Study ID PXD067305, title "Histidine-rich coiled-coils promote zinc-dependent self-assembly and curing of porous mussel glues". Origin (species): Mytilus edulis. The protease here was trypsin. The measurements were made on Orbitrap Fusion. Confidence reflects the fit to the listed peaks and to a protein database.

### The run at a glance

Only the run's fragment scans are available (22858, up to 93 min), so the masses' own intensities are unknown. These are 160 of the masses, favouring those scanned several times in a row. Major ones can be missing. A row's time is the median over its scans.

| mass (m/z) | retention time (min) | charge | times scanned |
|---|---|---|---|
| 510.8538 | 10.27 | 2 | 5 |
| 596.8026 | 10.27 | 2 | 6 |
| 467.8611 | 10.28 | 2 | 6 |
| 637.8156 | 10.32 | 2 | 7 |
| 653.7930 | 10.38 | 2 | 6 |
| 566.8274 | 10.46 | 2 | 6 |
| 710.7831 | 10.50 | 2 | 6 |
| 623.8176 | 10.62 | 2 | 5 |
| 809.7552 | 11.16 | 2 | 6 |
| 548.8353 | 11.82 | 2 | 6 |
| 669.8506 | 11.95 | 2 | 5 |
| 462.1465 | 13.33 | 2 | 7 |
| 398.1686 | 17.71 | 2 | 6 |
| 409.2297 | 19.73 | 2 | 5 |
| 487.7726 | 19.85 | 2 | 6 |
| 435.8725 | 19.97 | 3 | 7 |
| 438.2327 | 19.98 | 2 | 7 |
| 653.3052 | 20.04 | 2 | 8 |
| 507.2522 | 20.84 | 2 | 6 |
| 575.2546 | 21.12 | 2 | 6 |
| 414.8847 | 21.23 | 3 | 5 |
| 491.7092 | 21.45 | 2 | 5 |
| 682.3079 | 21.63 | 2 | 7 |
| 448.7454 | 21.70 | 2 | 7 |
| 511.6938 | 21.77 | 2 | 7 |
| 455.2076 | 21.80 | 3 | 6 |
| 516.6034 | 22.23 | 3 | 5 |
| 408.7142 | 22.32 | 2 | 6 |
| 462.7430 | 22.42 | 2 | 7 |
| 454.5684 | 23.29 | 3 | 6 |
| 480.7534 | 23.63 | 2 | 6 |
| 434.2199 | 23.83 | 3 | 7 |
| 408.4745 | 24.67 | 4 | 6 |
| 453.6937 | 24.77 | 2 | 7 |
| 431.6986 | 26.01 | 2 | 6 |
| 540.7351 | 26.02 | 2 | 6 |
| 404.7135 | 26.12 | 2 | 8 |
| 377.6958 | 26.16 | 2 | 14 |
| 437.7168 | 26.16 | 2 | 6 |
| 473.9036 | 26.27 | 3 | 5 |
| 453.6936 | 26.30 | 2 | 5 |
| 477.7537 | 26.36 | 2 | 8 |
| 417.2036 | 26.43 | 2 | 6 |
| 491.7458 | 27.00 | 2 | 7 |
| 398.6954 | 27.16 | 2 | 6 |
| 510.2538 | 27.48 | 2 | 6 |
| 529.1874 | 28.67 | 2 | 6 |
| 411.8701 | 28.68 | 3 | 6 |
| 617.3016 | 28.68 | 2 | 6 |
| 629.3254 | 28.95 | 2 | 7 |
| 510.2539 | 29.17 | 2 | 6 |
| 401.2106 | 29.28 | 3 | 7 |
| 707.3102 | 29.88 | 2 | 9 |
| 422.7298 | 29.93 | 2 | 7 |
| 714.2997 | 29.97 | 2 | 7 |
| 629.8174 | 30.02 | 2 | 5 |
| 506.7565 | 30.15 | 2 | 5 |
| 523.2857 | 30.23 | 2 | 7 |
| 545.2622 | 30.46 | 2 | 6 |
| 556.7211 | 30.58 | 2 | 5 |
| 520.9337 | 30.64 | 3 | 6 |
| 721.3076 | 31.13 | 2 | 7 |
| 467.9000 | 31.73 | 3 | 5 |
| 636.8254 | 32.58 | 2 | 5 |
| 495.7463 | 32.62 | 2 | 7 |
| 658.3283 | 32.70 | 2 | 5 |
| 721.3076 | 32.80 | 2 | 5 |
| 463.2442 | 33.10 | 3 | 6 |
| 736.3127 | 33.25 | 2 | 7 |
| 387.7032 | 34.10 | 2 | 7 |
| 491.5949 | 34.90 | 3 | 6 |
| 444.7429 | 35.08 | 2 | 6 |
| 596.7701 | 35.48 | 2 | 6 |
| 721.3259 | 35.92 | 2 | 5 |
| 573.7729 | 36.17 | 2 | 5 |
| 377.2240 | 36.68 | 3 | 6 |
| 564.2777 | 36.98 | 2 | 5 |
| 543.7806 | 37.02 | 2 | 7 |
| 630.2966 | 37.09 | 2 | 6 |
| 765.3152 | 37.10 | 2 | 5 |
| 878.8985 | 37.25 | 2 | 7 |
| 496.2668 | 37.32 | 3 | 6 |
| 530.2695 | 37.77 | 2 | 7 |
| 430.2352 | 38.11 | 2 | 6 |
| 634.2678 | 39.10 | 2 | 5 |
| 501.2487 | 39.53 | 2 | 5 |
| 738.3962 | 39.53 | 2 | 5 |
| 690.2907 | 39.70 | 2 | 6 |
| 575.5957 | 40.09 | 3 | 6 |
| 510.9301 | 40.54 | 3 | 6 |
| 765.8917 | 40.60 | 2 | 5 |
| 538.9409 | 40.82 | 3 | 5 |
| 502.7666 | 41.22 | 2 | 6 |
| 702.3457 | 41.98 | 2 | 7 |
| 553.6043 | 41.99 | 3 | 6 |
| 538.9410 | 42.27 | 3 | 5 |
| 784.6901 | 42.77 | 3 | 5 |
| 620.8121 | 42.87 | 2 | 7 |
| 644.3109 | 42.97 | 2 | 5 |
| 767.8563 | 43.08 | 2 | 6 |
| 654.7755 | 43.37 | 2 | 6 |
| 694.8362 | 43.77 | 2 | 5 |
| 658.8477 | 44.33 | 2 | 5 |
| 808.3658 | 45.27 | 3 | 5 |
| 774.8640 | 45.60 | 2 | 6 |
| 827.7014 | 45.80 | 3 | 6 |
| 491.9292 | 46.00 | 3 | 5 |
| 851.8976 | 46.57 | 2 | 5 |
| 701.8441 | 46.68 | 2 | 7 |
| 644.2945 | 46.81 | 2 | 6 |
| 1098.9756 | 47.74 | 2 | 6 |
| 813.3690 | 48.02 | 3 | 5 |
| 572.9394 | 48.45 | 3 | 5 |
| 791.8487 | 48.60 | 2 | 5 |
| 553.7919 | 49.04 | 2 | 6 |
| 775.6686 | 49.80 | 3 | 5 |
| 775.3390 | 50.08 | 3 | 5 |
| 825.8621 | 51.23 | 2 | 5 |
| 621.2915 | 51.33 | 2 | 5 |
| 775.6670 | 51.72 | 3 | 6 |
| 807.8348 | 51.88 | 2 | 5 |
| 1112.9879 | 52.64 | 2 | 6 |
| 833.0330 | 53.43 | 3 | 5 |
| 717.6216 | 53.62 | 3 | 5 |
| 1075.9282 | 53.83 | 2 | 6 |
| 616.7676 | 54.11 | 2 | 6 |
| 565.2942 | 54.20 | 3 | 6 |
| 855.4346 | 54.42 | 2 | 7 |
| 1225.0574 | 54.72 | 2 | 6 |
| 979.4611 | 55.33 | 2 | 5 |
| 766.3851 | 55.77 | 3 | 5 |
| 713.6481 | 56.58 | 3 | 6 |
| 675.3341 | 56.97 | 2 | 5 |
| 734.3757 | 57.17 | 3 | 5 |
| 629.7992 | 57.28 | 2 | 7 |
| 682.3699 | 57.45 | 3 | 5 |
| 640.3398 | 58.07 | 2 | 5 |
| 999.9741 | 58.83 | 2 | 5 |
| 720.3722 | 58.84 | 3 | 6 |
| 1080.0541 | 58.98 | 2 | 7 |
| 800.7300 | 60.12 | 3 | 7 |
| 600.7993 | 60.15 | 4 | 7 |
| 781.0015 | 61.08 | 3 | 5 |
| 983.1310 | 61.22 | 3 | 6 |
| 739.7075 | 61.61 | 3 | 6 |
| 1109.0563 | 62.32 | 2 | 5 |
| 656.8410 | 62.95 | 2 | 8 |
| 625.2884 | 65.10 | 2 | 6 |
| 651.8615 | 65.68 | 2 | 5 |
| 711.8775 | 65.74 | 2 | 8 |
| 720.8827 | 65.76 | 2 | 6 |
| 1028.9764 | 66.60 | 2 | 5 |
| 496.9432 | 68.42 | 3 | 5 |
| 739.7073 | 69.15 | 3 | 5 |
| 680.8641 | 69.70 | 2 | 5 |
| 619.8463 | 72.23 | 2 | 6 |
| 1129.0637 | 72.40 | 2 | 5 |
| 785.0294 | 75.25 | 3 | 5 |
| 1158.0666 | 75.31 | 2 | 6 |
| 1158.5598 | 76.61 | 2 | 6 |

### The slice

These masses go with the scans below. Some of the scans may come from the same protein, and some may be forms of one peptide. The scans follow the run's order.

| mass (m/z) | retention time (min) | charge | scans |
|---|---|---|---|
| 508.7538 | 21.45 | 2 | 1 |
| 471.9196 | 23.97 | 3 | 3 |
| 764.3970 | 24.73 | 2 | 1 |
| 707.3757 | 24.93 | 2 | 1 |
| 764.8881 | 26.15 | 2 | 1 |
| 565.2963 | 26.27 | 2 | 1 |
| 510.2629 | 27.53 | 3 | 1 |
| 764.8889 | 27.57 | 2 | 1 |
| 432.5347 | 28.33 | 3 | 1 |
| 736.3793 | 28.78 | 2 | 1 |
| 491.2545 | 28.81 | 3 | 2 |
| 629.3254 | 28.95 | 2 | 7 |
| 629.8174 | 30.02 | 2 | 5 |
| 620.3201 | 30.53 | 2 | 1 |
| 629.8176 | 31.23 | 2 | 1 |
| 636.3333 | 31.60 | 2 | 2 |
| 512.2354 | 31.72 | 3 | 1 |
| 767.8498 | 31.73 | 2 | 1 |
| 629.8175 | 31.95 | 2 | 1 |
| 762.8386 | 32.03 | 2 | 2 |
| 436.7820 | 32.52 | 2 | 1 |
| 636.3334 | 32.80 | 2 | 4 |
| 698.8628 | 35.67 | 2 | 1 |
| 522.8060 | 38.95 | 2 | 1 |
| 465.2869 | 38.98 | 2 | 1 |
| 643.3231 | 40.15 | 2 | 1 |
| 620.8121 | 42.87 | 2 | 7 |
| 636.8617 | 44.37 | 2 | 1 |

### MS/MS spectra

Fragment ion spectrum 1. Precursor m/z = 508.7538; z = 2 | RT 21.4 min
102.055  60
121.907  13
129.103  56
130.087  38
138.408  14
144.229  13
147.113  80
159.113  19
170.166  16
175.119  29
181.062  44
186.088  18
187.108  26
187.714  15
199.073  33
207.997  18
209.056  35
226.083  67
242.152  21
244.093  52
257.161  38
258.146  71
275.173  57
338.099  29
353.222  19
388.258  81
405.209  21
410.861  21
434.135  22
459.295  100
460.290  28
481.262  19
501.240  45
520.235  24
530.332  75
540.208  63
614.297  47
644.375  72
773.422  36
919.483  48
Possible identities:
* ENENAALQK	high, 99%
Peak labels:
459.295 y4
388.258 y3
147.113 y1
530.332 y5
644.375 y6
258.146 y2-NH3
226.083 b2-H2O
540.208 b5-H2O
102.055 a1
275.173 y2
129.103 y1-H2O
244.093 b2
257.161 y2-H2O
130.087 y1-NH3
773.422 y7
242.152 internal-LQ
186.088 internal-NA

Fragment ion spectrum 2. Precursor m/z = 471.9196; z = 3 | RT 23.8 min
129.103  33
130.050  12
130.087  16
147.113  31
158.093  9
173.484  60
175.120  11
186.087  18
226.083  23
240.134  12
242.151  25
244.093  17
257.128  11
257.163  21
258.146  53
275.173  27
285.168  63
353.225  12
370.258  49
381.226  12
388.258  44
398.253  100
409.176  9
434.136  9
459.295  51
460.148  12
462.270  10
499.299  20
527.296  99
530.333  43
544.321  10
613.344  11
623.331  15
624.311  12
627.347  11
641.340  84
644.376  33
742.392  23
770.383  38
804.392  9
Against scan 1, this peptide measures about 397.24 Da heavier. Shared peaks include that scan's y1, y2, y3, y4, y5 and y6. Moved by the same mass: scan 1's b2 to 641.340 (b5 here).
Possible identities:
* RQLENENAALQK	high, 99%
Peak labels:
398.253 b3
527.296 b4
641.340 b5
285.168 b2
258.146 y2-NH3
459.295 y4
370.258 a3
388.258 y3
530.333 y5
770.383 b6
129.103 y1-H2O
644.376 y6
147.113 y1
275.173 y2
242.151 internal-QL
226.083 internal-EN-H2O
742.392 a6
257.163 y2-H2O
499.299 a4
186.087 internal-NA
244.093 internal-EN
130.087 y1-NH3
623.331 b5-H2O
381.226 b3-NH3
624.311 b5-NH3
257.128 internal-NAA
613.344 a5
627.347 y6-NH3
158.093 internal-NA-CO

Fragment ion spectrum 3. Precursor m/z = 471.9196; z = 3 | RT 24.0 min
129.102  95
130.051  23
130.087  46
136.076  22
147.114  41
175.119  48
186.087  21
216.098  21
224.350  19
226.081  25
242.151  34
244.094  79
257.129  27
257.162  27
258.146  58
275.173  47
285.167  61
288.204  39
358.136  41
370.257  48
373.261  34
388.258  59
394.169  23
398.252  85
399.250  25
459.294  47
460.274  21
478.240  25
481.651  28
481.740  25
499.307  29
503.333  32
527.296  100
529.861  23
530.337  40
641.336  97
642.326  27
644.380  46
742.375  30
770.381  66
Same precursor as scan 2 and at about the same time. Recurring here: that scan's b5, b6, y1, y2, y3, y4, y5 and y6.
Possible identities:
* RQLENENAALQK	high, 99%
Peak labels:
527.296 b4
641.336 b5
129.102 y1-H2O
398.252 b3
244.094 internal-EN
770.381 b6
285.167 b2
388.258 y3
258.146 y2-NH3
370.257 a3
275.173 y2
459.294 y4
130.087 y1-NH3
644.380 y6
147.114 y1
358.136 internal-NEN
530.337 y5
242.151 internal-QL
257.162 y2-H2O
478.240 b8++
226.081 internal-EN-H2O
216.098 internal-EN-CO
186.087 internal-NA

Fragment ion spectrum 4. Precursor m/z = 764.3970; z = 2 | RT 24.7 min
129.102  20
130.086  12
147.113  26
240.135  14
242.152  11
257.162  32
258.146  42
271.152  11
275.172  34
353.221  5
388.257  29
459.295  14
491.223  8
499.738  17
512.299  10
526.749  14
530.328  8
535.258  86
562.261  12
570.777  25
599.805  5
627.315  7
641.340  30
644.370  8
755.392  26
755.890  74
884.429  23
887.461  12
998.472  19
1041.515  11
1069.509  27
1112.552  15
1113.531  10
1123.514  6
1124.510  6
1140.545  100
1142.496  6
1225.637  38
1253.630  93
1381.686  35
Against scan 2, the neutral mass is about 114.04 Da heavier. The peaks in common include that scan's y1, y2, y3, y4, y5 and y6. Shifted by that mass: that scan's b3 to 512.299 (b4 here), b4 to 641.340 (b5 here), b5 to 755.392 (b6 here), b6 to 884.429 (b7 here).
Possible identities:
* NRQLENENAALQK	high, 99%
Peak labels:
1140.545 b10
1253.630 b11
535.258 b9++
755.890 precursor-NH3++
258.146 y2-NH3
1225.637 a11
1381.686 b12
275.172 y2
257.162 y2-H2O
641.340 b5
388.257 y3
1069.509 b9
147.113 y1
755.392 b6
570.777 b10++
884.429 b7
129.102 y1-H2O
998.472 b8
499.738 b8++
1112.552 y10-NH3
459.295 y4
526.749 b9-NH3++
887.461 y8
562.261 b10-NH3++
130.086 y1-NH3
242.152 internal-QL
271.152 b2
1041.515 a9
512.299 b4
491.223 b8-NH3++
644.370 y6
530.328 y5
627.315 b11++
1124.510 b10-NH3 M+1
1123.514 b10-NH3

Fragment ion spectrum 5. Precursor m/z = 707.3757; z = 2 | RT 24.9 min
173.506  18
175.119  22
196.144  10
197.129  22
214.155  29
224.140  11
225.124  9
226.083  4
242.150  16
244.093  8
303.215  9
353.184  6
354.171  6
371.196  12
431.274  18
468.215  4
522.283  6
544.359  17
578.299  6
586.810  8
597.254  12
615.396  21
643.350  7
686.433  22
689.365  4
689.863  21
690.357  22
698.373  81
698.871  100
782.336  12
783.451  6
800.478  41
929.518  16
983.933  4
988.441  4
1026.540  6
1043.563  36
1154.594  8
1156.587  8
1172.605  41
Possible identities:
* QLENENAALQKR	high, 99%
Peak labels:
698.871 precursor-NH3++
698.373 precursor-H2O++
800.478 y7
1172.605 y10
1043.563 y9
214.155 a2
686.433 y6
175.119 y1
615.396 y5
431.274 y3
544.359 y4
929.518 y8
242.150 b2
782.336 b7-NH3
597.254 b5-NH3
371.196 b3
224.140 b2-H2O
303.215 y2
225.124 b2-NH3
244.093 internal-EN
586.810 y10++
1154.594 y10-H2O
643.350 y11++
353.184 b3-H2O
354.171 b3-NH3
1026.540 y9-NH3
522.283 y9++
783.451 y7-NH3
578.299 y10-NH3++
468.215 b4-NH3
226.083 internal-EN-H2O

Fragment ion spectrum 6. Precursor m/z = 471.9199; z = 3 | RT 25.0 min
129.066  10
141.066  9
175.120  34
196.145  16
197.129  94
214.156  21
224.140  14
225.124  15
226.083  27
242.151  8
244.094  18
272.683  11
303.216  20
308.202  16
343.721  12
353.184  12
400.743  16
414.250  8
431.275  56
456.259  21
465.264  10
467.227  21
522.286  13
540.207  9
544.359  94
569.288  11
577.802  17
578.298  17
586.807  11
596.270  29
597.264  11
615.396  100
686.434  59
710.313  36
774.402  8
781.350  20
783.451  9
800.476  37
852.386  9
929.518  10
The same neutral mass as scan 5, in a different charge state and at about the same time. Shared peaks include scan 5's y3, y4, y5, y6, y7, y8, y9++ and y10++.
Possible identities:
* QLENENAALQKR	high, 99%
Peak labels:
615.396 y5
544.359 y4
686.434 y6
431.275 y3
800.476 y7
710.313 b6-H2O
175.120 y1
596.270 b5-H2O
226.083 internal-EN-H2O
214.156 a2
456.259 y8-H2O++
467.227 b4-H2O
781.350 b7-H2O
303.216 y2
244.094 internal-EN
578.298 y10-NH3++
577.802 y10-H2O++
308.202 y5++
400.743 y7++
225.124 b2-NH3
224.140 b2-H2O
522.286 y9++
353.184 b3-H2O
343.721 y6++
272.683 y4++
586.807 y10++
465.264 y8++
929.518 y8
852.386 b8-H2O
783.451 y7-NH3
242.151 b2
414.250 y3-NH3

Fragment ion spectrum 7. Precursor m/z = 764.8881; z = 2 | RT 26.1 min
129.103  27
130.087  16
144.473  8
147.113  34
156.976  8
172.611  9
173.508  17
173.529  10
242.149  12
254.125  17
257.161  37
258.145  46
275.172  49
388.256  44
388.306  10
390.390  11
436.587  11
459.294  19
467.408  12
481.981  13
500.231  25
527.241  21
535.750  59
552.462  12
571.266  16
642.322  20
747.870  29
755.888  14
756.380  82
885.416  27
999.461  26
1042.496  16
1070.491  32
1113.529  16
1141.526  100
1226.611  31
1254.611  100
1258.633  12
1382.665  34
Relative to scan 4, this peptide measures about 0.98 Da heavier. Shared peaks include scan 4's y1, y2, y3 and y4. Shifted by that mass, divided by the ion's charge: that scan's b5 to 642.322, b7 to 885.416, b8 to 999.461, b8++ to 500.231, b9 to 1070.491.
Possible identities:
* NRQ(deam)LENENAALQK	fairly high, 90%
Peak labels:
1254.611 b11
1141.526 b10
756.380 precursor-NH3++
535.750 b9++
275.172 y2
258.145 y2-NH3
388.256 y3
257.161 y2-H2O
1382.665 b12
147.113 y1
1070.491 b9
1226.611 a11
885.416 b7
129.103 y1-H2O
999.461 b8
500.231 b8++
527.241 b9-NH3++
642.322 b5
459.294 y4
254.125 b2-NH3
130.087 y1-NH3
1042.496 a9
571.266 b10++
1113.529 a10
755.888 precursor-H2O++
1258.633 y11
242.149 internal-LQ

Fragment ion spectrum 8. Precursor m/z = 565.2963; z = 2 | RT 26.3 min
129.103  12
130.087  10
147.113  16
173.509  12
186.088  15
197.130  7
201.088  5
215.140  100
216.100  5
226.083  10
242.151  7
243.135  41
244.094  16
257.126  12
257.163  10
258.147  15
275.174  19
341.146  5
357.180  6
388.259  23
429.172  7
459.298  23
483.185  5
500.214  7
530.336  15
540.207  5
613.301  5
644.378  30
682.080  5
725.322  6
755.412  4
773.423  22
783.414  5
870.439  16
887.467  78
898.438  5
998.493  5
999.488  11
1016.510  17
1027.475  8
Compared with scan 1, the neutral mass is about 113.08 Da heavier. The peaks in common include that scan's y1, y2, y3, y4, y5, y6 and y7. Moved by the same mass: that scan's b2 to 357.180 (b3 here).
Possible identities:
* LENENAALQK	high, 99%
Peak labels:
215.140 a2
887.467 y8
243.135 b2
644.378 y6
459.298 y4
388.259 y3
773.423 y7
275.174 y2
1016.510 y9
147.113 y1
870.439 y8-NH3
244.094 internal-EN
258.147 y2-NH3
530.336 y5
186.088 internal-NA
129.103 y1-H2O
257.126 internal-NAA
999.488 y9-NH3
257.163 y2-H2O
226.083 internal-EN-H2O
130.087 y1-NH3
242.151 internal-LQ
725.322 b7-NH3
357.180 b3
998.493 y9-H2O
216.100 internal-EN-CO
755.412 y7-H2O

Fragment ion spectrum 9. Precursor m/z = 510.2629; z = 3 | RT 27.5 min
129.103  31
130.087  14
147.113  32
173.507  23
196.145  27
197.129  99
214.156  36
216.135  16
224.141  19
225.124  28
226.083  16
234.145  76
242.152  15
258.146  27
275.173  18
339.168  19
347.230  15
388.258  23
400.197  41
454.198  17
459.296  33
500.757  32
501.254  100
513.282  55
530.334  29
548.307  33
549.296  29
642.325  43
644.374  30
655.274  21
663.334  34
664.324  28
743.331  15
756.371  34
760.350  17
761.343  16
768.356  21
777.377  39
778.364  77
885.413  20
Same neutral mass as scan 7, at another charge. A modification may sit on another residue here, which would move the fragments between the two sites. Shared peaks include that scan's b5, b7, y1, y2, y3 and y4.
Possible identities:
* N(deam)RQLENENAALQK	medium, 65%
* NRQ(deam)LENENAALQK	very low, 30%
The doubt is over which residue is modified.
Peak labels (top candidate):
513.282 b4
642.325 b5
400.197 b3
756.371 b6
459.296 y4
147.113 y1
129.103 y1-H2O
644.374 y6
530.334 y5
258.146 y2-NH3
388.258 y3
885.413 b7
275.173 y2
130.087 y1-NH3

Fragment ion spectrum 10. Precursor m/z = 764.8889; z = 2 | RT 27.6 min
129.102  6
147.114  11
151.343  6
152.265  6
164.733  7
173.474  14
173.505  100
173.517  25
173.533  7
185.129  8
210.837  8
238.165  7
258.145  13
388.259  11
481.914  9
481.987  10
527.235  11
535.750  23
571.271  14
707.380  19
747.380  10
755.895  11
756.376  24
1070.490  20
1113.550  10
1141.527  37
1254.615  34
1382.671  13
Same precursor as scan 7. A modification may sit on another residue here, which would move the fragments between the two sites. Recurring here: scan 7's b9, b9++, b10, b10++, b11, b12, y1 and y3.
Possible identities:
* N(deam)RQLENENAALQK	medium, 75%
* NRQLEN(deam)ENAALQK	very low, 20%
The doubt is over which residue is modified.
Peak labels (top candidate):
1141.527 b10
1254.615 b11
756.376 b6
535.750 b9++
1070.490 b9
707.380 y12++
571.271 b10++
1382.671 b12
258.145 y2-NH3
388.259 y3
527.235 b9-NH3++
147.114 y1
755.895 precursor-H2O++
185.129 internal-AL
129.102 y1-H2O

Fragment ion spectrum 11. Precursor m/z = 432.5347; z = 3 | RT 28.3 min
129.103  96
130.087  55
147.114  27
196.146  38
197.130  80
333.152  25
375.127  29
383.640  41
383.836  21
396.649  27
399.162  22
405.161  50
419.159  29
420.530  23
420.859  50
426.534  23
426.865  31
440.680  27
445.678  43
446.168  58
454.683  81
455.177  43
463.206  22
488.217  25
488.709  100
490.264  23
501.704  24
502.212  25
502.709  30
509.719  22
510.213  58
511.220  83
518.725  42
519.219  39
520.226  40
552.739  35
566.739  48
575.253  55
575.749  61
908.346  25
Possible identities: no peptide assigned

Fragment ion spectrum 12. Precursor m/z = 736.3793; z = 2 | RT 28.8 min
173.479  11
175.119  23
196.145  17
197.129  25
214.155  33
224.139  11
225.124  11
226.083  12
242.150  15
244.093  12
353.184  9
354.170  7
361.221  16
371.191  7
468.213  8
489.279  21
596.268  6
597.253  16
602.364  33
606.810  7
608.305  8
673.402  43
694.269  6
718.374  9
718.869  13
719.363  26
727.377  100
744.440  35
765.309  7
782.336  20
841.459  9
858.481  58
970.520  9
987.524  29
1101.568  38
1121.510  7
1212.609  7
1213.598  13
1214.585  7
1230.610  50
Against scan 6, this peptide measures about 58.01 Da heavier. Shared peaks include scan 6's b2 and y1. Shifted by that mass: scan 6's y2 to 361.221, y3 to 489.279, y4 to 602.364, y5 to 673.402, y6 to 744.440.
Possible identities:
* QLENENAALQK(cm)R	medium, 75%
* anything else	very low, 25%
Peak labels:
727.377 precursor-H2O++
858.481 y7
1230.610 y10
673.402 y5
1101.568 y9
744.440 y6
214.155 a2
602.364 y4
987.524 y8
175.119 y1
489.279 y3
782.336 b7-NH3
597.253 b5-NH3
361.221 y2
242.150 b2
244.093 internal-EN
226.083 internal-EN-H2O
225.124 b2-NH3
224.139 b2-H2O
841.459 y7-NH3
353.184 b3-H2O
468.213 b4-NH3
371.191 b3
1212.609 y10-H2O
354.170 b3-NH3
596.268 b5-H2O

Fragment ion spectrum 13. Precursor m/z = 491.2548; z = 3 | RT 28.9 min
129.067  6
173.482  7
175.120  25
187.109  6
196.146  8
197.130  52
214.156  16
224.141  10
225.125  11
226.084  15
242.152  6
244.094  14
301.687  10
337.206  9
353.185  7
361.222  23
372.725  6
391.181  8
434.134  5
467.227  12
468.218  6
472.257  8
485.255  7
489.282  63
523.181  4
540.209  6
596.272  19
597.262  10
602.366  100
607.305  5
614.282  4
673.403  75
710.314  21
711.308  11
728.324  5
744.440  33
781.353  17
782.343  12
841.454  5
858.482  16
Relative to scan 6, the neutral mass is about 58.00 Da heavier. Recurring here: scan 6's b2 and y1. Shifted by that mass, divided by the ion's charge: that scan's y2 to 361.222, y3 to 489.282, y4 to 602.366, y4++ to 301.687, y5 to 673.403.
Possible identities:
* QLENENAALQK(cm)R	medium, 75%
* anything else	very low, 25%
Peak labels:
602.366 y4
673.403 y5
489.282 y3
744.440 y6
175.120 y1
361.222 y2
710.314 b6-H2O
596.272 b5-H2O
781.353 b7-H2O
858.482 y7
214.156 a2
226.084 internal-EN-H2O
244.094 internal-EN
782.343 b7-NH3
467.227 b4-H2O
225.125 b2-NH3
301.687 y4++
224.141 b2-H2O
337.206 y5++
472.257 y3-NH3
353.185 b3-H2O
485.255 precursor-H2O+++
242.152 b2
372.725 y6++
728.324 b6
841.454 y7-NH3
614.282 b5

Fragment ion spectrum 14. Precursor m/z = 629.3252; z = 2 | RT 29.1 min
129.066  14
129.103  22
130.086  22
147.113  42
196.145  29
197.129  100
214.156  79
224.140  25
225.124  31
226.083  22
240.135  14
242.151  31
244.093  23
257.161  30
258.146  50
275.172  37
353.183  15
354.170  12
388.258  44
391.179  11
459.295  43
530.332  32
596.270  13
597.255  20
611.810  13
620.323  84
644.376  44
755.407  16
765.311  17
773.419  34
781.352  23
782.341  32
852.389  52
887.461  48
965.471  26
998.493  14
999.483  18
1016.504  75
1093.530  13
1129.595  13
Against scan 8, this peptide measures about 128.06 Da heavier. Shared peaks include that scan's y2, y3, y4, y5, y6, y7, y8 and y9.
Possible identities:
* QLENENAALQK	high, 99%
Peak labels:
620.323 precursor-H2O++
214.156 a2
1016.504 y9
852.389 b8-H2O
258.146 y2-NH3
887.461 y8
644.376 y6
388.258 y3
459.295 y4
147.113 y1
275.172 y2
773.419 y7
782.341 b7-NH3
530.332 y5
225.124 b2-NH3
242.151 b2
257.161 y2-H2O
965.471 b9-H2O
224.140 b2-H2O
244.093 internal-EN
781.352 b7-H2O
130.086 y1-NH3
129.103 y1-H2O
226.083 internal-EN-H2O
597.255 b5-NH3
999.483 y9-NH3
755.407 y7-H2O
353.183 b3-H2O
998.493 y9-H2O
1093.530 b10-H2O
596.270 b5-H2O
1129.595 y10
354.170 b3-NH3

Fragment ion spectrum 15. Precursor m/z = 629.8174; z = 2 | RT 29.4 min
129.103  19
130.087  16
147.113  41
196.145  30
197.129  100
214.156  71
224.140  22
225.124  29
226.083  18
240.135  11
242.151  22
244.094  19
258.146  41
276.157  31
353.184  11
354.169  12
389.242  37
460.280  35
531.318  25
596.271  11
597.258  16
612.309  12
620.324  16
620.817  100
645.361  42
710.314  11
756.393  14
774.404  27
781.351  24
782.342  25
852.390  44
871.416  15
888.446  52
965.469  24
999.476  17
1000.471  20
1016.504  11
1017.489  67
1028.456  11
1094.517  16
Compared with scan 14, this peptide measures about 0.98 Da heavier. Shared peaks include that scan's b2 and y1. Moved by the same mass: scan 14's y2 to 276.157, y3 to 389.242, y4 to 460.280, y5 to 531.318, y6 to 645.361.
Possible identities:
* QLENENAALQ(deam)K	high, 99%
Peak labels:
620.817 precursor-H2O++
214.156 a2
1017.489 y9
888.446 y8
852.390 b8-H2O
645.361 y6
147.113 y1
258.146 y2-H2O
389.242 y3
460.280 y4
276.157 y2
225.124 b2-NH3
774.404 y7
782.342 b7-NH3
531.318 y5
781.351 b7-H2O
965.469 b9-H2O
242.151 b2
224.140 b2-H2O
1000.471 y9-NH3
244.094 internal-EN
129.103 y1-H2O
226.083 internal-EN-H2O
999.476 y9-H2O
597.258 b5-NH3
130.087 y1-NH3
1094.517 b10-H2O
871.416 y8-NH3
756.393 y7-H2O
354.169 b3-NH3
353.184 b3-H2O
710.314 b6-H2O
596.271 b5-H2O

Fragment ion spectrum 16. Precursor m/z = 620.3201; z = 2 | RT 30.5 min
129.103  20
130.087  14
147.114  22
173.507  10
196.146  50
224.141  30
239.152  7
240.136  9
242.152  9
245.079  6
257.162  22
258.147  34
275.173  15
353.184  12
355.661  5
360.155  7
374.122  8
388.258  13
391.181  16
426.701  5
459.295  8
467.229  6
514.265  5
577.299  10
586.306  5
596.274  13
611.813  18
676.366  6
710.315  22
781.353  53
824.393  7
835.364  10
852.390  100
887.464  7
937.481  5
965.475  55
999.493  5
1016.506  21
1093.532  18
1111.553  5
Against scan 14, the neutral mass is about 18.01 Da lighter. Shared peaks include scan 14's b2, y1, y2, y3, y4 and y8.
Possible identities:
* QLE(-h2o)NENAALQK	low, 55%
* anything else	low, 45%
Peak labels:
852.390 b8
965.475 b9
781.353 b7
258.147 y2-NH3
224.141 b2-H2O
710.315 b6
257.162 y2-H2O
147.114 y1
129.103 y1-H2O
611.813 precursor-NH3++
1093.532 b10
275.173 y2
130.087 y1-NH3
596.274 b5
388.258 y3
353.184 b3
835.364 b8-NH3
242.152 b2
459.295 y4
887.464 y8
824.393 a8
467.229 b4
937.481 a9

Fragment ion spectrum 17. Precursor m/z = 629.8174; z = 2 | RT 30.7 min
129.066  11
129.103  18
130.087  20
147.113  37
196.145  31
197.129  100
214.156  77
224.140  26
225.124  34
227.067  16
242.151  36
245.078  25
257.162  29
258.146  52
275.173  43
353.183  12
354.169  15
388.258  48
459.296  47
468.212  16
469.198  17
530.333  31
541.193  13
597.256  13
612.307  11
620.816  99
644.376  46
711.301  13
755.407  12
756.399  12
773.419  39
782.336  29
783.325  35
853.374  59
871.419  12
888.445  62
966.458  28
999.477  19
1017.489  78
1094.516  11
Same precursor as scan 15. A modification may sit on another residue here, which would move the fragments between the two sites. Recurring here: that scan's b2, y1, y8 and y9.
Possible identities:
* QLEN(deam)ENAALQK	high, 99%
Peak labels:
620.816 precursor-H2O++
1017.489 y9
214.156 a2
888.445 y8
853.374 b8-H2O
258.146 y2-NH3
388.258 y3
459.296 y4
644.376 y6
275.173 y2
773.419 y7
147.113 y1
242.151 b2
783.325 b7-NH3
225.124 b2-NH3
530.333 y5
257.162 y2-H2O
782.336 b7-H2O
966.458 b9-H2O
224.140 b2-H2O
245.078 internal-EN(deam)
130.087 y1-NH3
999.477 y9-H2O
129.103 y1-H2O
469.198 b4-NH3
468.212 b4-H2O
227.067 internal-EN(deam)-H2O
354.169 b3-NH3
711.301 b6-H2O
597.256 b5-H2O
353.183 b3-H2O
755.407 y7-H2O
871.419 y8-NH3
756.399 y7-NH3
1094.516 b10-H2O

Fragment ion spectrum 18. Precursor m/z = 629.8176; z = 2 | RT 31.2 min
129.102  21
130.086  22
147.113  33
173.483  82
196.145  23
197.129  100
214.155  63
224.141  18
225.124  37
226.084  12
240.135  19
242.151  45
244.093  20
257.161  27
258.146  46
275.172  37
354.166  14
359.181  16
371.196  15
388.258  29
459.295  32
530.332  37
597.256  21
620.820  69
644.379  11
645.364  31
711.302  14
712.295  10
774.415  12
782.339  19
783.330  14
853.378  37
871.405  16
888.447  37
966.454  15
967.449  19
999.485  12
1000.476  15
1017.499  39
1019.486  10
Same precursor as scan 15, but 2 min later. A modification may sit on another residue here, which would move the fragments between the two sites. Shared peaks include scan 15's b2, y1, y6, y7, y8 and y9.
Possible identities:
* QLENEN(deam)AALQK	fairly high, 95%
Peak labels:
620.820 precursor-H2O++
214.155 a2
258.146 y2-NH3
242.151 b2
1017.499 y9
275.172 y2
225.124 b2-NH3
853.378 b8-H2O
530.332 y5
888.447 y8
147.113 y1
459.295 y4
645.364 y6
388.258 y3
257.161 y5-NH3++
130.086 y1-NH3
129.102 y1-H2O
597.256 b5-NH3
244.093 internal-EN
967.449 b9-NH3
782.339 b7-H2O
224.141 b2-H2O
966.454 b9-H2O
1000.476 y9-NH3
371.196 b3
783.330 b7-NH3
354.166 b3-NH3
711.302 b6-H2O
226.084 internal-EN-H2O
774.415 y7
999.485 y9-H2O

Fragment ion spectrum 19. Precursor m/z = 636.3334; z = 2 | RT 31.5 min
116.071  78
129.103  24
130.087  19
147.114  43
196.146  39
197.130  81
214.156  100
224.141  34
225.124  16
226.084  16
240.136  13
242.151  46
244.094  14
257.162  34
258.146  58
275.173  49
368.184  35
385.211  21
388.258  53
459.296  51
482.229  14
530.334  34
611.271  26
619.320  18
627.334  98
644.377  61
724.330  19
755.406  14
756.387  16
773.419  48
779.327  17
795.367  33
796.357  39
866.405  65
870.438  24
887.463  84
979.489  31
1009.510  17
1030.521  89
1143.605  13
Relative to scan 14, this peptide measures about 14.02 Da heavier. The peaks in common include that scan's y1, y2, y3, y4, y5, y6, y7 and y8. Moved by the same mass: that scan's y9 to 1030.521, y10 to 1143.605.
Possible identities:
* QLE(me)NENAALQK	fairly high, 90%
Peak labels:
214.156 a2
627.334 precursor-H2O++
1030.521 y9
887.463 y8
866.405 b8-H2O
644.377 y6
258.146 y2-NH3
388.258 y3
459.296 y4
275.173 y2
773.419 y7
242.151 b2
147.114 y1
796.357 b7-NH3
368.184 b3-NH3
224.141 b2-H2O
530.334 y5
257.162 y2-H2O
795.367 b7-H2O
979.489 b9-H2O
611.271 b5-NH3
129.103 y1-H2O
870.438 y8-NH3
385.211 b3
130.087 y1-NH3
724.330 b6-H2O
225.124 b2-NH3
226.084 internal-NE-H2O
756.387 y7-NH3
244.094 internal-NE
482.229 b4-NH3
755.406 y7-H2O
1143.605 y10

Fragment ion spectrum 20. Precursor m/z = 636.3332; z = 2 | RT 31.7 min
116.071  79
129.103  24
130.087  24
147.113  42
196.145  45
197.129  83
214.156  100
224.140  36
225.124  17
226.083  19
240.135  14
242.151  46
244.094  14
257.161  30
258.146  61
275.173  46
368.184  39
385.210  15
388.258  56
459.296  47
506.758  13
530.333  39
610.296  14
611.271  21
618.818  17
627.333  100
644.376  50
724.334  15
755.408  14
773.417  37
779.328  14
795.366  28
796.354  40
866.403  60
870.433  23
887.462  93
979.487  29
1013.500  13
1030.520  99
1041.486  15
Same precursor as scan 19 and at about the same time. The peaks in common include scan 19's y2, y3, y4, y5, y6, y7, y8 and y9.
Possible identities:
* QLE(me)NENAALQK	fairly high, 90%
Peak labels:
214.156 a2
627.333 precursor-H2O++
1030.520 y9
887.462 y8
258.146 y2-NH3
866.403 b8-H2O
388.258 y3
644.376 y6
459.296 y4
275.173 y2
242.151 b2
147.113 y1
796.354 b7-NH3
530.333 y5
368.184 b3-NH3
773.417 y7
224.140 b2-H2O
257.161 y2-H2O
979.487 b9-H2O
795.366 b7-H2O
130.087 y1-NH3
129.103 y1-H2O
870.433 y8-NH3
611.271 b5-NH3
226.083 internal-NE-H2O
225.124 b2-NH3
724.334 b6-H2O
385.210 b3
244.094 internal-NE
755.408 y7-H2O
506.758 y9-H2O++
1013.500 y9-NH3

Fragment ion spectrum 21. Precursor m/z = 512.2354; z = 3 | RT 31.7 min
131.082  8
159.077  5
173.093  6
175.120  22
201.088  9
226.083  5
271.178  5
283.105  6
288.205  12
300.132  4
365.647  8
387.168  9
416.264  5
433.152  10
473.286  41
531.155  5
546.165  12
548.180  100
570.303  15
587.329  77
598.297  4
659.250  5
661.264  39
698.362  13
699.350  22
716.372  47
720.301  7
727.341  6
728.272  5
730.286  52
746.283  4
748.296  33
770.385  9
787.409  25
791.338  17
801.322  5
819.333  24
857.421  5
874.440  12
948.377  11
Possible identities:
* RC(cm)DDLSAENGQLR	high, 99%
Peak labels:
548.180 b4
587.329 y5
730.286 b6-H2O
716.372 y6
473.286 y4
661.264 b5
748.296 b6
787.409 y7
819.333 b7
175.120 y1
699.350 y6-NH3
791.338 a7
570.303 y5-NH3
698.362 y6-H2O
874.440 y8
288.205 y2
948.377 b8
433.152 b3
770.385 y7-NH3
201.088 internal-AE
131.082 internal-SA-CO
365.647 b6-H2O++
720.301 a6
173.093 internal-AE-CO
159.077 internal-SA
857.421 y8-NH3
416.264 y3
531.155 b4-NH3
271.178 y2-NH3
801.322 b7-H2O
300.132 internal-NGQ

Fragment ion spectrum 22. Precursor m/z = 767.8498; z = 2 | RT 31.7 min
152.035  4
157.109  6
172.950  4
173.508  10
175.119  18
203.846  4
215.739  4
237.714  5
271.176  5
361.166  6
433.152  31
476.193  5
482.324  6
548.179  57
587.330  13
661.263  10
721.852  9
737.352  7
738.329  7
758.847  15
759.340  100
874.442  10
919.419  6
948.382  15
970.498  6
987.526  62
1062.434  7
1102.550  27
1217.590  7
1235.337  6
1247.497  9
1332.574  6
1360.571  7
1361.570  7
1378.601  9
Same neutral mass as scan 21, at another charge and at about the same time. Recurring here: that scan's b3, b4, b5, b8, y1, y5 and y8.
Possible identities:
* RC(cm)DDLSAENGQLR	high, 99%
Peak labels:
759.340 precursor-NH3++
987.526 y9
548.179 b4
433.152 b3
1102.550 y10
175.119 y1
948.382 b8
758.847 precursor-H2O++
587.330 y5
874.442 y8
661.263 b5
1378.601 y12
1247.497 b11
1217.590 y11
1361.570 y12-NH3
1062.434 b9
1360.571 b12
970.498 y9-NH3
157.109 y1-H2O
271.176 y2-NH3

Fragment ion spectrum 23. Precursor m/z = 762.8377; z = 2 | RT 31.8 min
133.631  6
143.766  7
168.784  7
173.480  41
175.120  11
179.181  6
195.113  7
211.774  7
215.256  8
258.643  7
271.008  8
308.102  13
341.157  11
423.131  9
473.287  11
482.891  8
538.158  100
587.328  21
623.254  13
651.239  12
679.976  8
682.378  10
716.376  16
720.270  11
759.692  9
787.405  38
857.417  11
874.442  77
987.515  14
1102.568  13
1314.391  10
Against scan 21, the neutral mass is about 10.02 Da lighter. The peaks in common include scan 21's y1, y4, y5, y6, y7 and y8. Moved by the same mass: that scan's b3 to 423.131, b4 to 538.158, b5 to 651.239.
Possible identities:
* RC(triox)DDLSAENGQLR	fairly high, 85%
* anything else	very low, 15%
Peak labels:
538.158 b4
874.442 y8
787.405 y7
587.328 y5
716.376 y6
987.515 y9
308.102 b2
1102.568 y10
651.239 b5
473.287 y4
857.417 y8-NH3
175.120 y1
720.270 b6-H2O
423.131 b3

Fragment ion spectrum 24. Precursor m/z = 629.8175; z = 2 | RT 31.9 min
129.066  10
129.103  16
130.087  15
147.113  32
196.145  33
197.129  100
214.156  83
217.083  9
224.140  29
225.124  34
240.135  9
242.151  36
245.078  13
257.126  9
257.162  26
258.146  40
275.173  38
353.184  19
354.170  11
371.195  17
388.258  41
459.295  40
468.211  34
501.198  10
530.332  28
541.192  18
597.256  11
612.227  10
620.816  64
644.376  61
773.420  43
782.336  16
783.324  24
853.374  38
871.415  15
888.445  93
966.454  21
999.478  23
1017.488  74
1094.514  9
The same precursor as scan 15, but 3 min later. A modification may sit on another residue here, which would move the fragments between the two sites. Shared peaks include scan 15's b2, y1, y8 and y9.
Possible identities:
* QLEN(deam)ENAALQK	high, 99%
Peak labels:
888.445 y8
214.156 a2
1017.488 y9
620.816 precursor-H2O++
644.376 y6
773.420 y7
388.258 y3
258.146 y2-NH3
459.295 y4
853.374 b8-H2O
275.173 y2
242.151 b2
225.124 b2-NH3
468.211 b4-H2O
147.113 y1
224.140 b2-H2O
530.332 y5
257.162 y2-H2O
783.324 b7-NH3
999.478 y9-H2O
966.454 b9-H2O
353.184 b3-H2O
371.195 b3
782.336 b7-H2O
129.103 y1-H2O
871.415 y8-NH3
130.087 y1-NH3
245.078 internal-EN(deam)
354.170 b3-NH3
597.256 b5-H2O
257.126 internal-NAA
217.083 internal-EN(deam)-CO
1094.514 b10-H2O

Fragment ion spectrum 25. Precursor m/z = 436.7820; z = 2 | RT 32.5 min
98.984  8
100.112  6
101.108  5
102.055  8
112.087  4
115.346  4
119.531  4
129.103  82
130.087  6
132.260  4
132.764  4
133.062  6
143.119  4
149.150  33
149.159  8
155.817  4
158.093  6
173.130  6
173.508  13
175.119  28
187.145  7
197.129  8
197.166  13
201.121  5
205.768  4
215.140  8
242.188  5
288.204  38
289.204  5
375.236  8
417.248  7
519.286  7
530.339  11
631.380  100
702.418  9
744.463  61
Possible identities:
* KLTIEIR	high, 99%
Peak labels:
631.380 y5
744.463 y6
288.204 y2
175.119 y1
530.339 y4
197.129 internal-LT-H2O
215.140 internal-LT
102.055 imm(E)
187.145 internal-LT-CO
417.248 y3
158.093 y1-NH3
242.188 b2
101.108 a1
112.087 imm(R-NH3)

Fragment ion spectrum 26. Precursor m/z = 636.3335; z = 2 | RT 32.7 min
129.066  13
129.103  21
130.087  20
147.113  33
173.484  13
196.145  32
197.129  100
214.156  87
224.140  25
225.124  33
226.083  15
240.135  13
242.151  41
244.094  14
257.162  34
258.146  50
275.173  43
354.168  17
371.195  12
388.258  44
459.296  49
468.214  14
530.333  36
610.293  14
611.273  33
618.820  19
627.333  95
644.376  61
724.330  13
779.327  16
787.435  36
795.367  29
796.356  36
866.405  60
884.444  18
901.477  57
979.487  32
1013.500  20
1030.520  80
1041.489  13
Same precursor as scan 19. A modification may sit on another residue here, which would move the fragments between the two sites. Shared peaks include scan 19's b2, y1, y2, y3, y4, y5, y6 and y9.
Possible identities:
* QLENE(me)NAALQK	fairly high, 90%
Peak labels:
627.333 precursor-H2O++
214.156 a2
1030.520 y9
644.376 y6
866.405 b8-H2O
901.477 y8
258.146 y2-NH3
459.296 y4
388.258 y3
275.173 y2
242.151 b2
530.333 y5
796.356 b7-NH3
787.435 y7
257.162 y2-H2O
225.124 b2-NH3
147.113 y1
611.273 b5-NH3
979.487 b9-H2O
795.367 b7-H2O
224.140 b2-H2O
129.103 y1-H2O
130.087 y1-NH3
1013.500 y9-NH3
884.444 y8-NH3
354.168 b3-NH3
226.083 internal-EN-H2O
468.214 b4-NH3
244.094 internal-EN
724.330 b6-H2O
371.195 b3

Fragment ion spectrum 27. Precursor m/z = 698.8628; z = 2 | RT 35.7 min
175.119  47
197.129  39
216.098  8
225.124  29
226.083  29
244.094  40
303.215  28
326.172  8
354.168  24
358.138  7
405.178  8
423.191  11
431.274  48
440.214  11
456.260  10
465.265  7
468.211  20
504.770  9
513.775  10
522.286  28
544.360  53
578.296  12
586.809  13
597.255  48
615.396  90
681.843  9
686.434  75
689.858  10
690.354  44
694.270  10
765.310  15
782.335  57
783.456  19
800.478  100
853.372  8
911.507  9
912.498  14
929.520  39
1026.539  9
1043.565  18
Relative to scan 5, this peptide measures about 17.03 Da lighter. Shared peaks include scan 5's y4, y5, y6, y7, y8, y9, y9++ and y10++. Shifted by that mass: scan 5's b2 to 225.124, b3 to 354.168.
Possible identities:
* (pyro)-QLENENAALQKR	high, 99%
Peak labels:
800.478 y7
615.396 y5
686.434 y6
782.335 b7
544.360 y4
597.255 b5
431.274 y3
175.119 y1
690.354 precursor-NH3++
244.094 internal-EN
929.520 y8
197.129 a2
226.083 internal-EN-H2O
225.124 b2
522.286 y9++
303.215 y2
354.168 b3
468.211 b4
783.456 y7-NH3
1043.565 y9
765.310 b7-NH3
912.498 y8-NH3
586.809 y10++
578.296 y10-NH3++
440.214 a4
456.260 y8-H2O++
689.858 precursor-H2O++
694.270 b6-NH3
513.775 y9-NH3++
1026.539 y9-NH3
911.507 y8-H2O
853.372 b8
216.098 internal-EN-CO
326.172 a3
465.265 y8++
358.138 internal-NEN

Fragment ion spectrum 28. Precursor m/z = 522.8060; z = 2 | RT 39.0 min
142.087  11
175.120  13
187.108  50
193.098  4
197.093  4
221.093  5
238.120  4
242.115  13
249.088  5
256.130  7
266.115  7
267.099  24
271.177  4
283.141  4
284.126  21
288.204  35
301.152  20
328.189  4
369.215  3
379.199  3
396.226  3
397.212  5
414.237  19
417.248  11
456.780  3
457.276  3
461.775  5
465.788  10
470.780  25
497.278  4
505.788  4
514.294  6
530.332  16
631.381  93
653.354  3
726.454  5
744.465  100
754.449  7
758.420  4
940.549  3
Relative to scan 25, this peptide measures about 172.05 Da heavier. Recurring here: scan 25's y1, y2, y3, y4, y5 and y6. Shifted by that mass: that scan's b2 to 414.237 (b3 here).
Possible identities:
* NK(cm)LTIEIR	medium, 75%
* anything else	very low, 25%
Peak labels:
744.465 y6
631.381 y5
288.204 y2
284.126 b2-NH3
301.152 b2
414.237 b3
530.332 y4
175.120 y1
417.248 y3
465.788 y7++
514.294 precursor-NH3++
726.454 y6-H2O
397.212 b3-NH3
497.278 b4-H2O
283.141 b2-H2O
271.177 y2-NH3
457.276 y7-NH3++
396.226 b3-H2O
456.780 y7-H2O++

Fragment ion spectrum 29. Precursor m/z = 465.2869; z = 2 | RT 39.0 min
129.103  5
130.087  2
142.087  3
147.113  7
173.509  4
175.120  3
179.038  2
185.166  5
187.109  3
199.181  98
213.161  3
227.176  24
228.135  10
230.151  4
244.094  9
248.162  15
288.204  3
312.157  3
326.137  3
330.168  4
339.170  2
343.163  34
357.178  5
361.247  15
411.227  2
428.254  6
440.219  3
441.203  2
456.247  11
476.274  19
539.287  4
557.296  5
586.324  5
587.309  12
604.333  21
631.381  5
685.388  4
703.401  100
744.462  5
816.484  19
Possible identities:
* IIVQDLTK	high, 99%
Peak labels:
703.401 y6
199.181 a2
343.163 internal-VQD
227.176 b2
604.333 y5
476.274 y4
816.484 y7
248.162 y2
361.247 y3
587.309 y5-NH3
456.247 internal-IVQD
228.135 internal-VQ
244.094 internal-QD
147.113 y1
357.178 internal-QDL
129.103 y1-H2O
185.166 internal-IV-CO
586.324 y5-H2O
330.168 internal-DLT
685.388 y6-H2O
230.151 y2-H2O
312.157 internal-DLT-H2O
213.161 internal-IV
130.087 y1-NH3

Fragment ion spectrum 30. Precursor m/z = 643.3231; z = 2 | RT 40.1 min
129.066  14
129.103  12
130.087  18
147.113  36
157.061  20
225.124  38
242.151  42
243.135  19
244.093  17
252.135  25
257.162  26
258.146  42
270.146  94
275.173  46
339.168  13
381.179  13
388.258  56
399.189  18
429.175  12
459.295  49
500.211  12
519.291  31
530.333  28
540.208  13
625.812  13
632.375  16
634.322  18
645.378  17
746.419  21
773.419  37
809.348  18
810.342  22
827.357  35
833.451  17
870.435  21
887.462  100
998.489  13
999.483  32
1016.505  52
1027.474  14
Against scan 14, the neutral mass is about 28.00 Da heavier. Recurring here: that scan's y1, y2, y3, y4, y5, y7, y8 and y9. Moved by the same mass: scan 14's b2 to 270.146.
Possible identities:
* (fo)-QLENENAALQK	fairly high, 85%
* anything else	very low, 15%
Peak labels:
887.462 y8
270.146 b2
388.258 y3
1016.505 y9
459.295 y4
275.173 y2
242.151 a2
258.146 y2-NH3
225.124 internal-LE-H2O
773.419 y7
147.113 y1
827.357 b7
999.483 y9-NH3
530.333 y5
257.162 y2-H2O
252.135 b2-H2O
870.435 y8-NH3
157.061 b1
243.135 internal-LE
130.087 y1-NH3
809.348 b7-H2O
634.322 precursor-H2O++
399.189 b3
244.093 internal-EN
129.066 a1
998.489 y9-H2O
381.179 b3-H2O
129.103 y1-H2O
429.175 internal-NENA

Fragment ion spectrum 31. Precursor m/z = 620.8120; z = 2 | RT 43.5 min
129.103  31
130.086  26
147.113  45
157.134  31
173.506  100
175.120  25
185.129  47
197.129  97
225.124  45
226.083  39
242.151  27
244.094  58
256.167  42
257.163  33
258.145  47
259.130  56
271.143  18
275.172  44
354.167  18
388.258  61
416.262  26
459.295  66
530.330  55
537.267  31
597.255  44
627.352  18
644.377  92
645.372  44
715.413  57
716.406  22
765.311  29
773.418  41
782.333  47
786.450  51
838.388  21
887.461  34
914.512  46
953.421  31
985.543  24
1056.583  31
Against scan 14, the neutral mass is about 17.03 Da lighter. Recurring here: that scan's y1, y2, y3, y4, y5, y6, y7 and y8. Moved by the same mass: that scan's b2 to 225.124.
Possible identities:
* (pyro)-QLENENAALQK	high, 99%
Peak labels:
197.129 a2
644.377 y6
459.295 y4
388.258 y3
244.094 internal-EN
530.330 y5
782.333 b7
258.145 y2-NH3
185.129 internal-AL
225.124 b2
147.113 y1
275.172 y2
597.255 b5
256.167 internal-AAL
773.418 y7
226.083 internal-EN-H2O
887.461 y8
257.163 y2-H2O
129.103 y1-H2O
157.134 internal-AL-CO
765.311 b7-NH3
242.151 internal-LQ
130.086 y1-NH3
354.167 b3
627.352 y6-NH3

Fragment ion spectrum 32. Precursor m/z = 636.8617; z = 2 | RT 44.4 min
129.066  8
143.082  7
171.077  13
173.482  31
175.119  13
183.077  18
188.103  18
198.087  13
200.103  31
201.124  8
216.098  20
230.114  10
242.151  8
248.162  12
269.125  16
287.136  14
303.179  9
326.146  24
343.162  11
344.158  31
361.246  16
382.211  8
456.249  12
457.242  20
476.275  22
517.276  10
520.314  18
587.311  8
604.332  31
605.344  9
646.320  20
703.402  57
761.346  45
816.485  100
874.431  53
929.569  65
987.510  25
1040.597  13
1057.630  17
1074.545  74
Compared with scan 29, the neutral mass is about 343.15 Da heavier. Recurring here: scan 29's y2, y3, y4, y5, y6 and y7.
Possible identities:
* NTQIIVQDLTK	high, 99%
Peak labels:
816.485 y7
929.569 y8
703.402 y6
604.332 y5
344.158 b3
326.146 b3-H2O
476.275 y4
457.242 b4
216.098 b2
188.103 a2
520.314 y9-H2O++
1057.630 y9
361.246 y3
198.087 b2-H2O
1040.597 y9-NH3
456.249 internal-IVQD
248.162 y2
343.162 internal-VQD
230.114 internal-TQ
242.151 internal-QI
587.311 y5-NH3

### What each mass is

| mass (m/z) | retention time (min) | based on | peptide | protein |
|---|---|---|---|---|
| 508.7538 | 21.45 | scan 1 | ENENAALQK | Paramyosin (A0A8S3RM96) |
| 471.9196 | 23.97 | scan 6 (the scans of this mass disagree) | QLENENAALQKR | Paramyosin (A0A8S3RM96) |
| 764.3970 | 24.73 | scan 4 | NRQLENENAALQK | Paramyosin (A0A8S3RM96) |
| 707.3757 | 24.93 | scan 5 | QLENENAALQKR | Paramyosin (A0A8S3RM96) |
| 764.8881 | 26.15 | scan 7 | NRQ(deam)LENENAALQK | Paramyosin (A0A8S3RM96) |
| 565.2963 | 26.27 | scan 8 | LENENAALQK | Paramyosin (A0A8S3RM96) |
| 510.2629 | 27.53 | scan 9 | N(deam)RQLENENAALQK (site uncertain) | Paramyosin (A0A8S3RM96) |
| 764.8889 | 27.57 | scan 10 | N(deam)RQLENENAALQK (site uncertain) | Paramyosin (A0A8S3RM96) |
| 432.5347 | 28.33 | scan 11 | unknown | - |
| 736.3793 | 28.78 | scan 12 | QLENENAALQK(cm)R (uncertain) | Paramyosin (A0A8S3RM96), if the peptide is right |
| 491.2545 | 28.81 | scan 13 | QLENENAALQK(cm)R (uncertain) | Paramyosin (A0A8S3RM96), if the peptide is right |
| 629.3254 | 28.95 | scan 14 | QLENENAALQK | Paramyosin (A0A8S3RM96) |
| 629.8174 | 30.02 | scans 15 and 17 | QLENENAALQ(deam)K | Paramyosin (A0A8S3RM96) |
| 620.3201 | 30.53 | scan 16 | QLE(-h2o)NENAALQK (uncertain) | Paramyosin (A0A8S3RM96), if the peptide is right |
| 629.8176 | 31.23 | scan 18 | QLENEN(deam)AALQK | Paramyosin (A0A8S3RM96) |
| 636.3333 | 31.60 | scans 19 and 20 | QLE(me)NENAALQK | Paramyosin (A0A8S3RM96) |
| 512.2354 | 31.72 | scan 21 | RC(cm)DDLSAENGQLR | Paramyosin (A0A8S3RM96) |
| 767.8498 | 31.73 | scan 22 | RC(cm)DDLSAENGQLR | Paramyosin (A0A8S3RM96) |
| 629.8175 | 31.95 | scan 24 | QLEN(deam)ENAALQK | Paramyosin (A0A8S3RM96) |
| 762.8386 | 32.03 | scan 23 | RC(triox)DDLSAENGQLR | Paramyosin (A0A8S3RM96) |
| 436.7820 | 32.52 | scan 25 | KLTIEIR | Paramyosin (A0A8S3RM96) |
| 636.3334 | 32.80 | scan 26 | QLENE(me)NAALQK | Paramyosin (A0A8S3RM96) |
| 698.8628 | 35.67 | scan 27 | (pyro)-QLENENAALQKR | Paramyosin (A0A8S3RM96) |
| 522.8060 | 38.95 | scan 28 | NK(cm)LTIEIR (uncertain) | Paramyosin (A0A8S3RM96), if the peptide is right |
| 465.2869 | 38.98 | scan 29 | IIVQDLTK | Paramyosin (A0A8S3RM96) |
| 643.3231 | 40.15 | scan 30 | (fo)-QLENENAALQK | Paramyosin (A0A8S3RM96) |
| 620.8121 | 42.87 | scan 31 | (pyro)-QLENENAALQK | Paramyosin (A0A8S3RM96) |
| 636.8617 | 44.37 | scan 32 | NTQIIVQDLTK | Paramyosin (A0A8S3RM96) |

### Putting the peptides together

- Scans 1, 2, 3, 4, 5, 6, 7, 8, 9, 10, 14, 15, 17, 18, 19, 20, 21, 22, 23, 24, 25, 26, 27, 29, 30, 31 and 32: 10 peptides of Paramyosin (MEDL_24660, A0A8S3RM96). These scans cover residues 346-352, 360-370 and 372-397 of its 869 residues. Scans 12, 13, 16 and 28 may belong here too.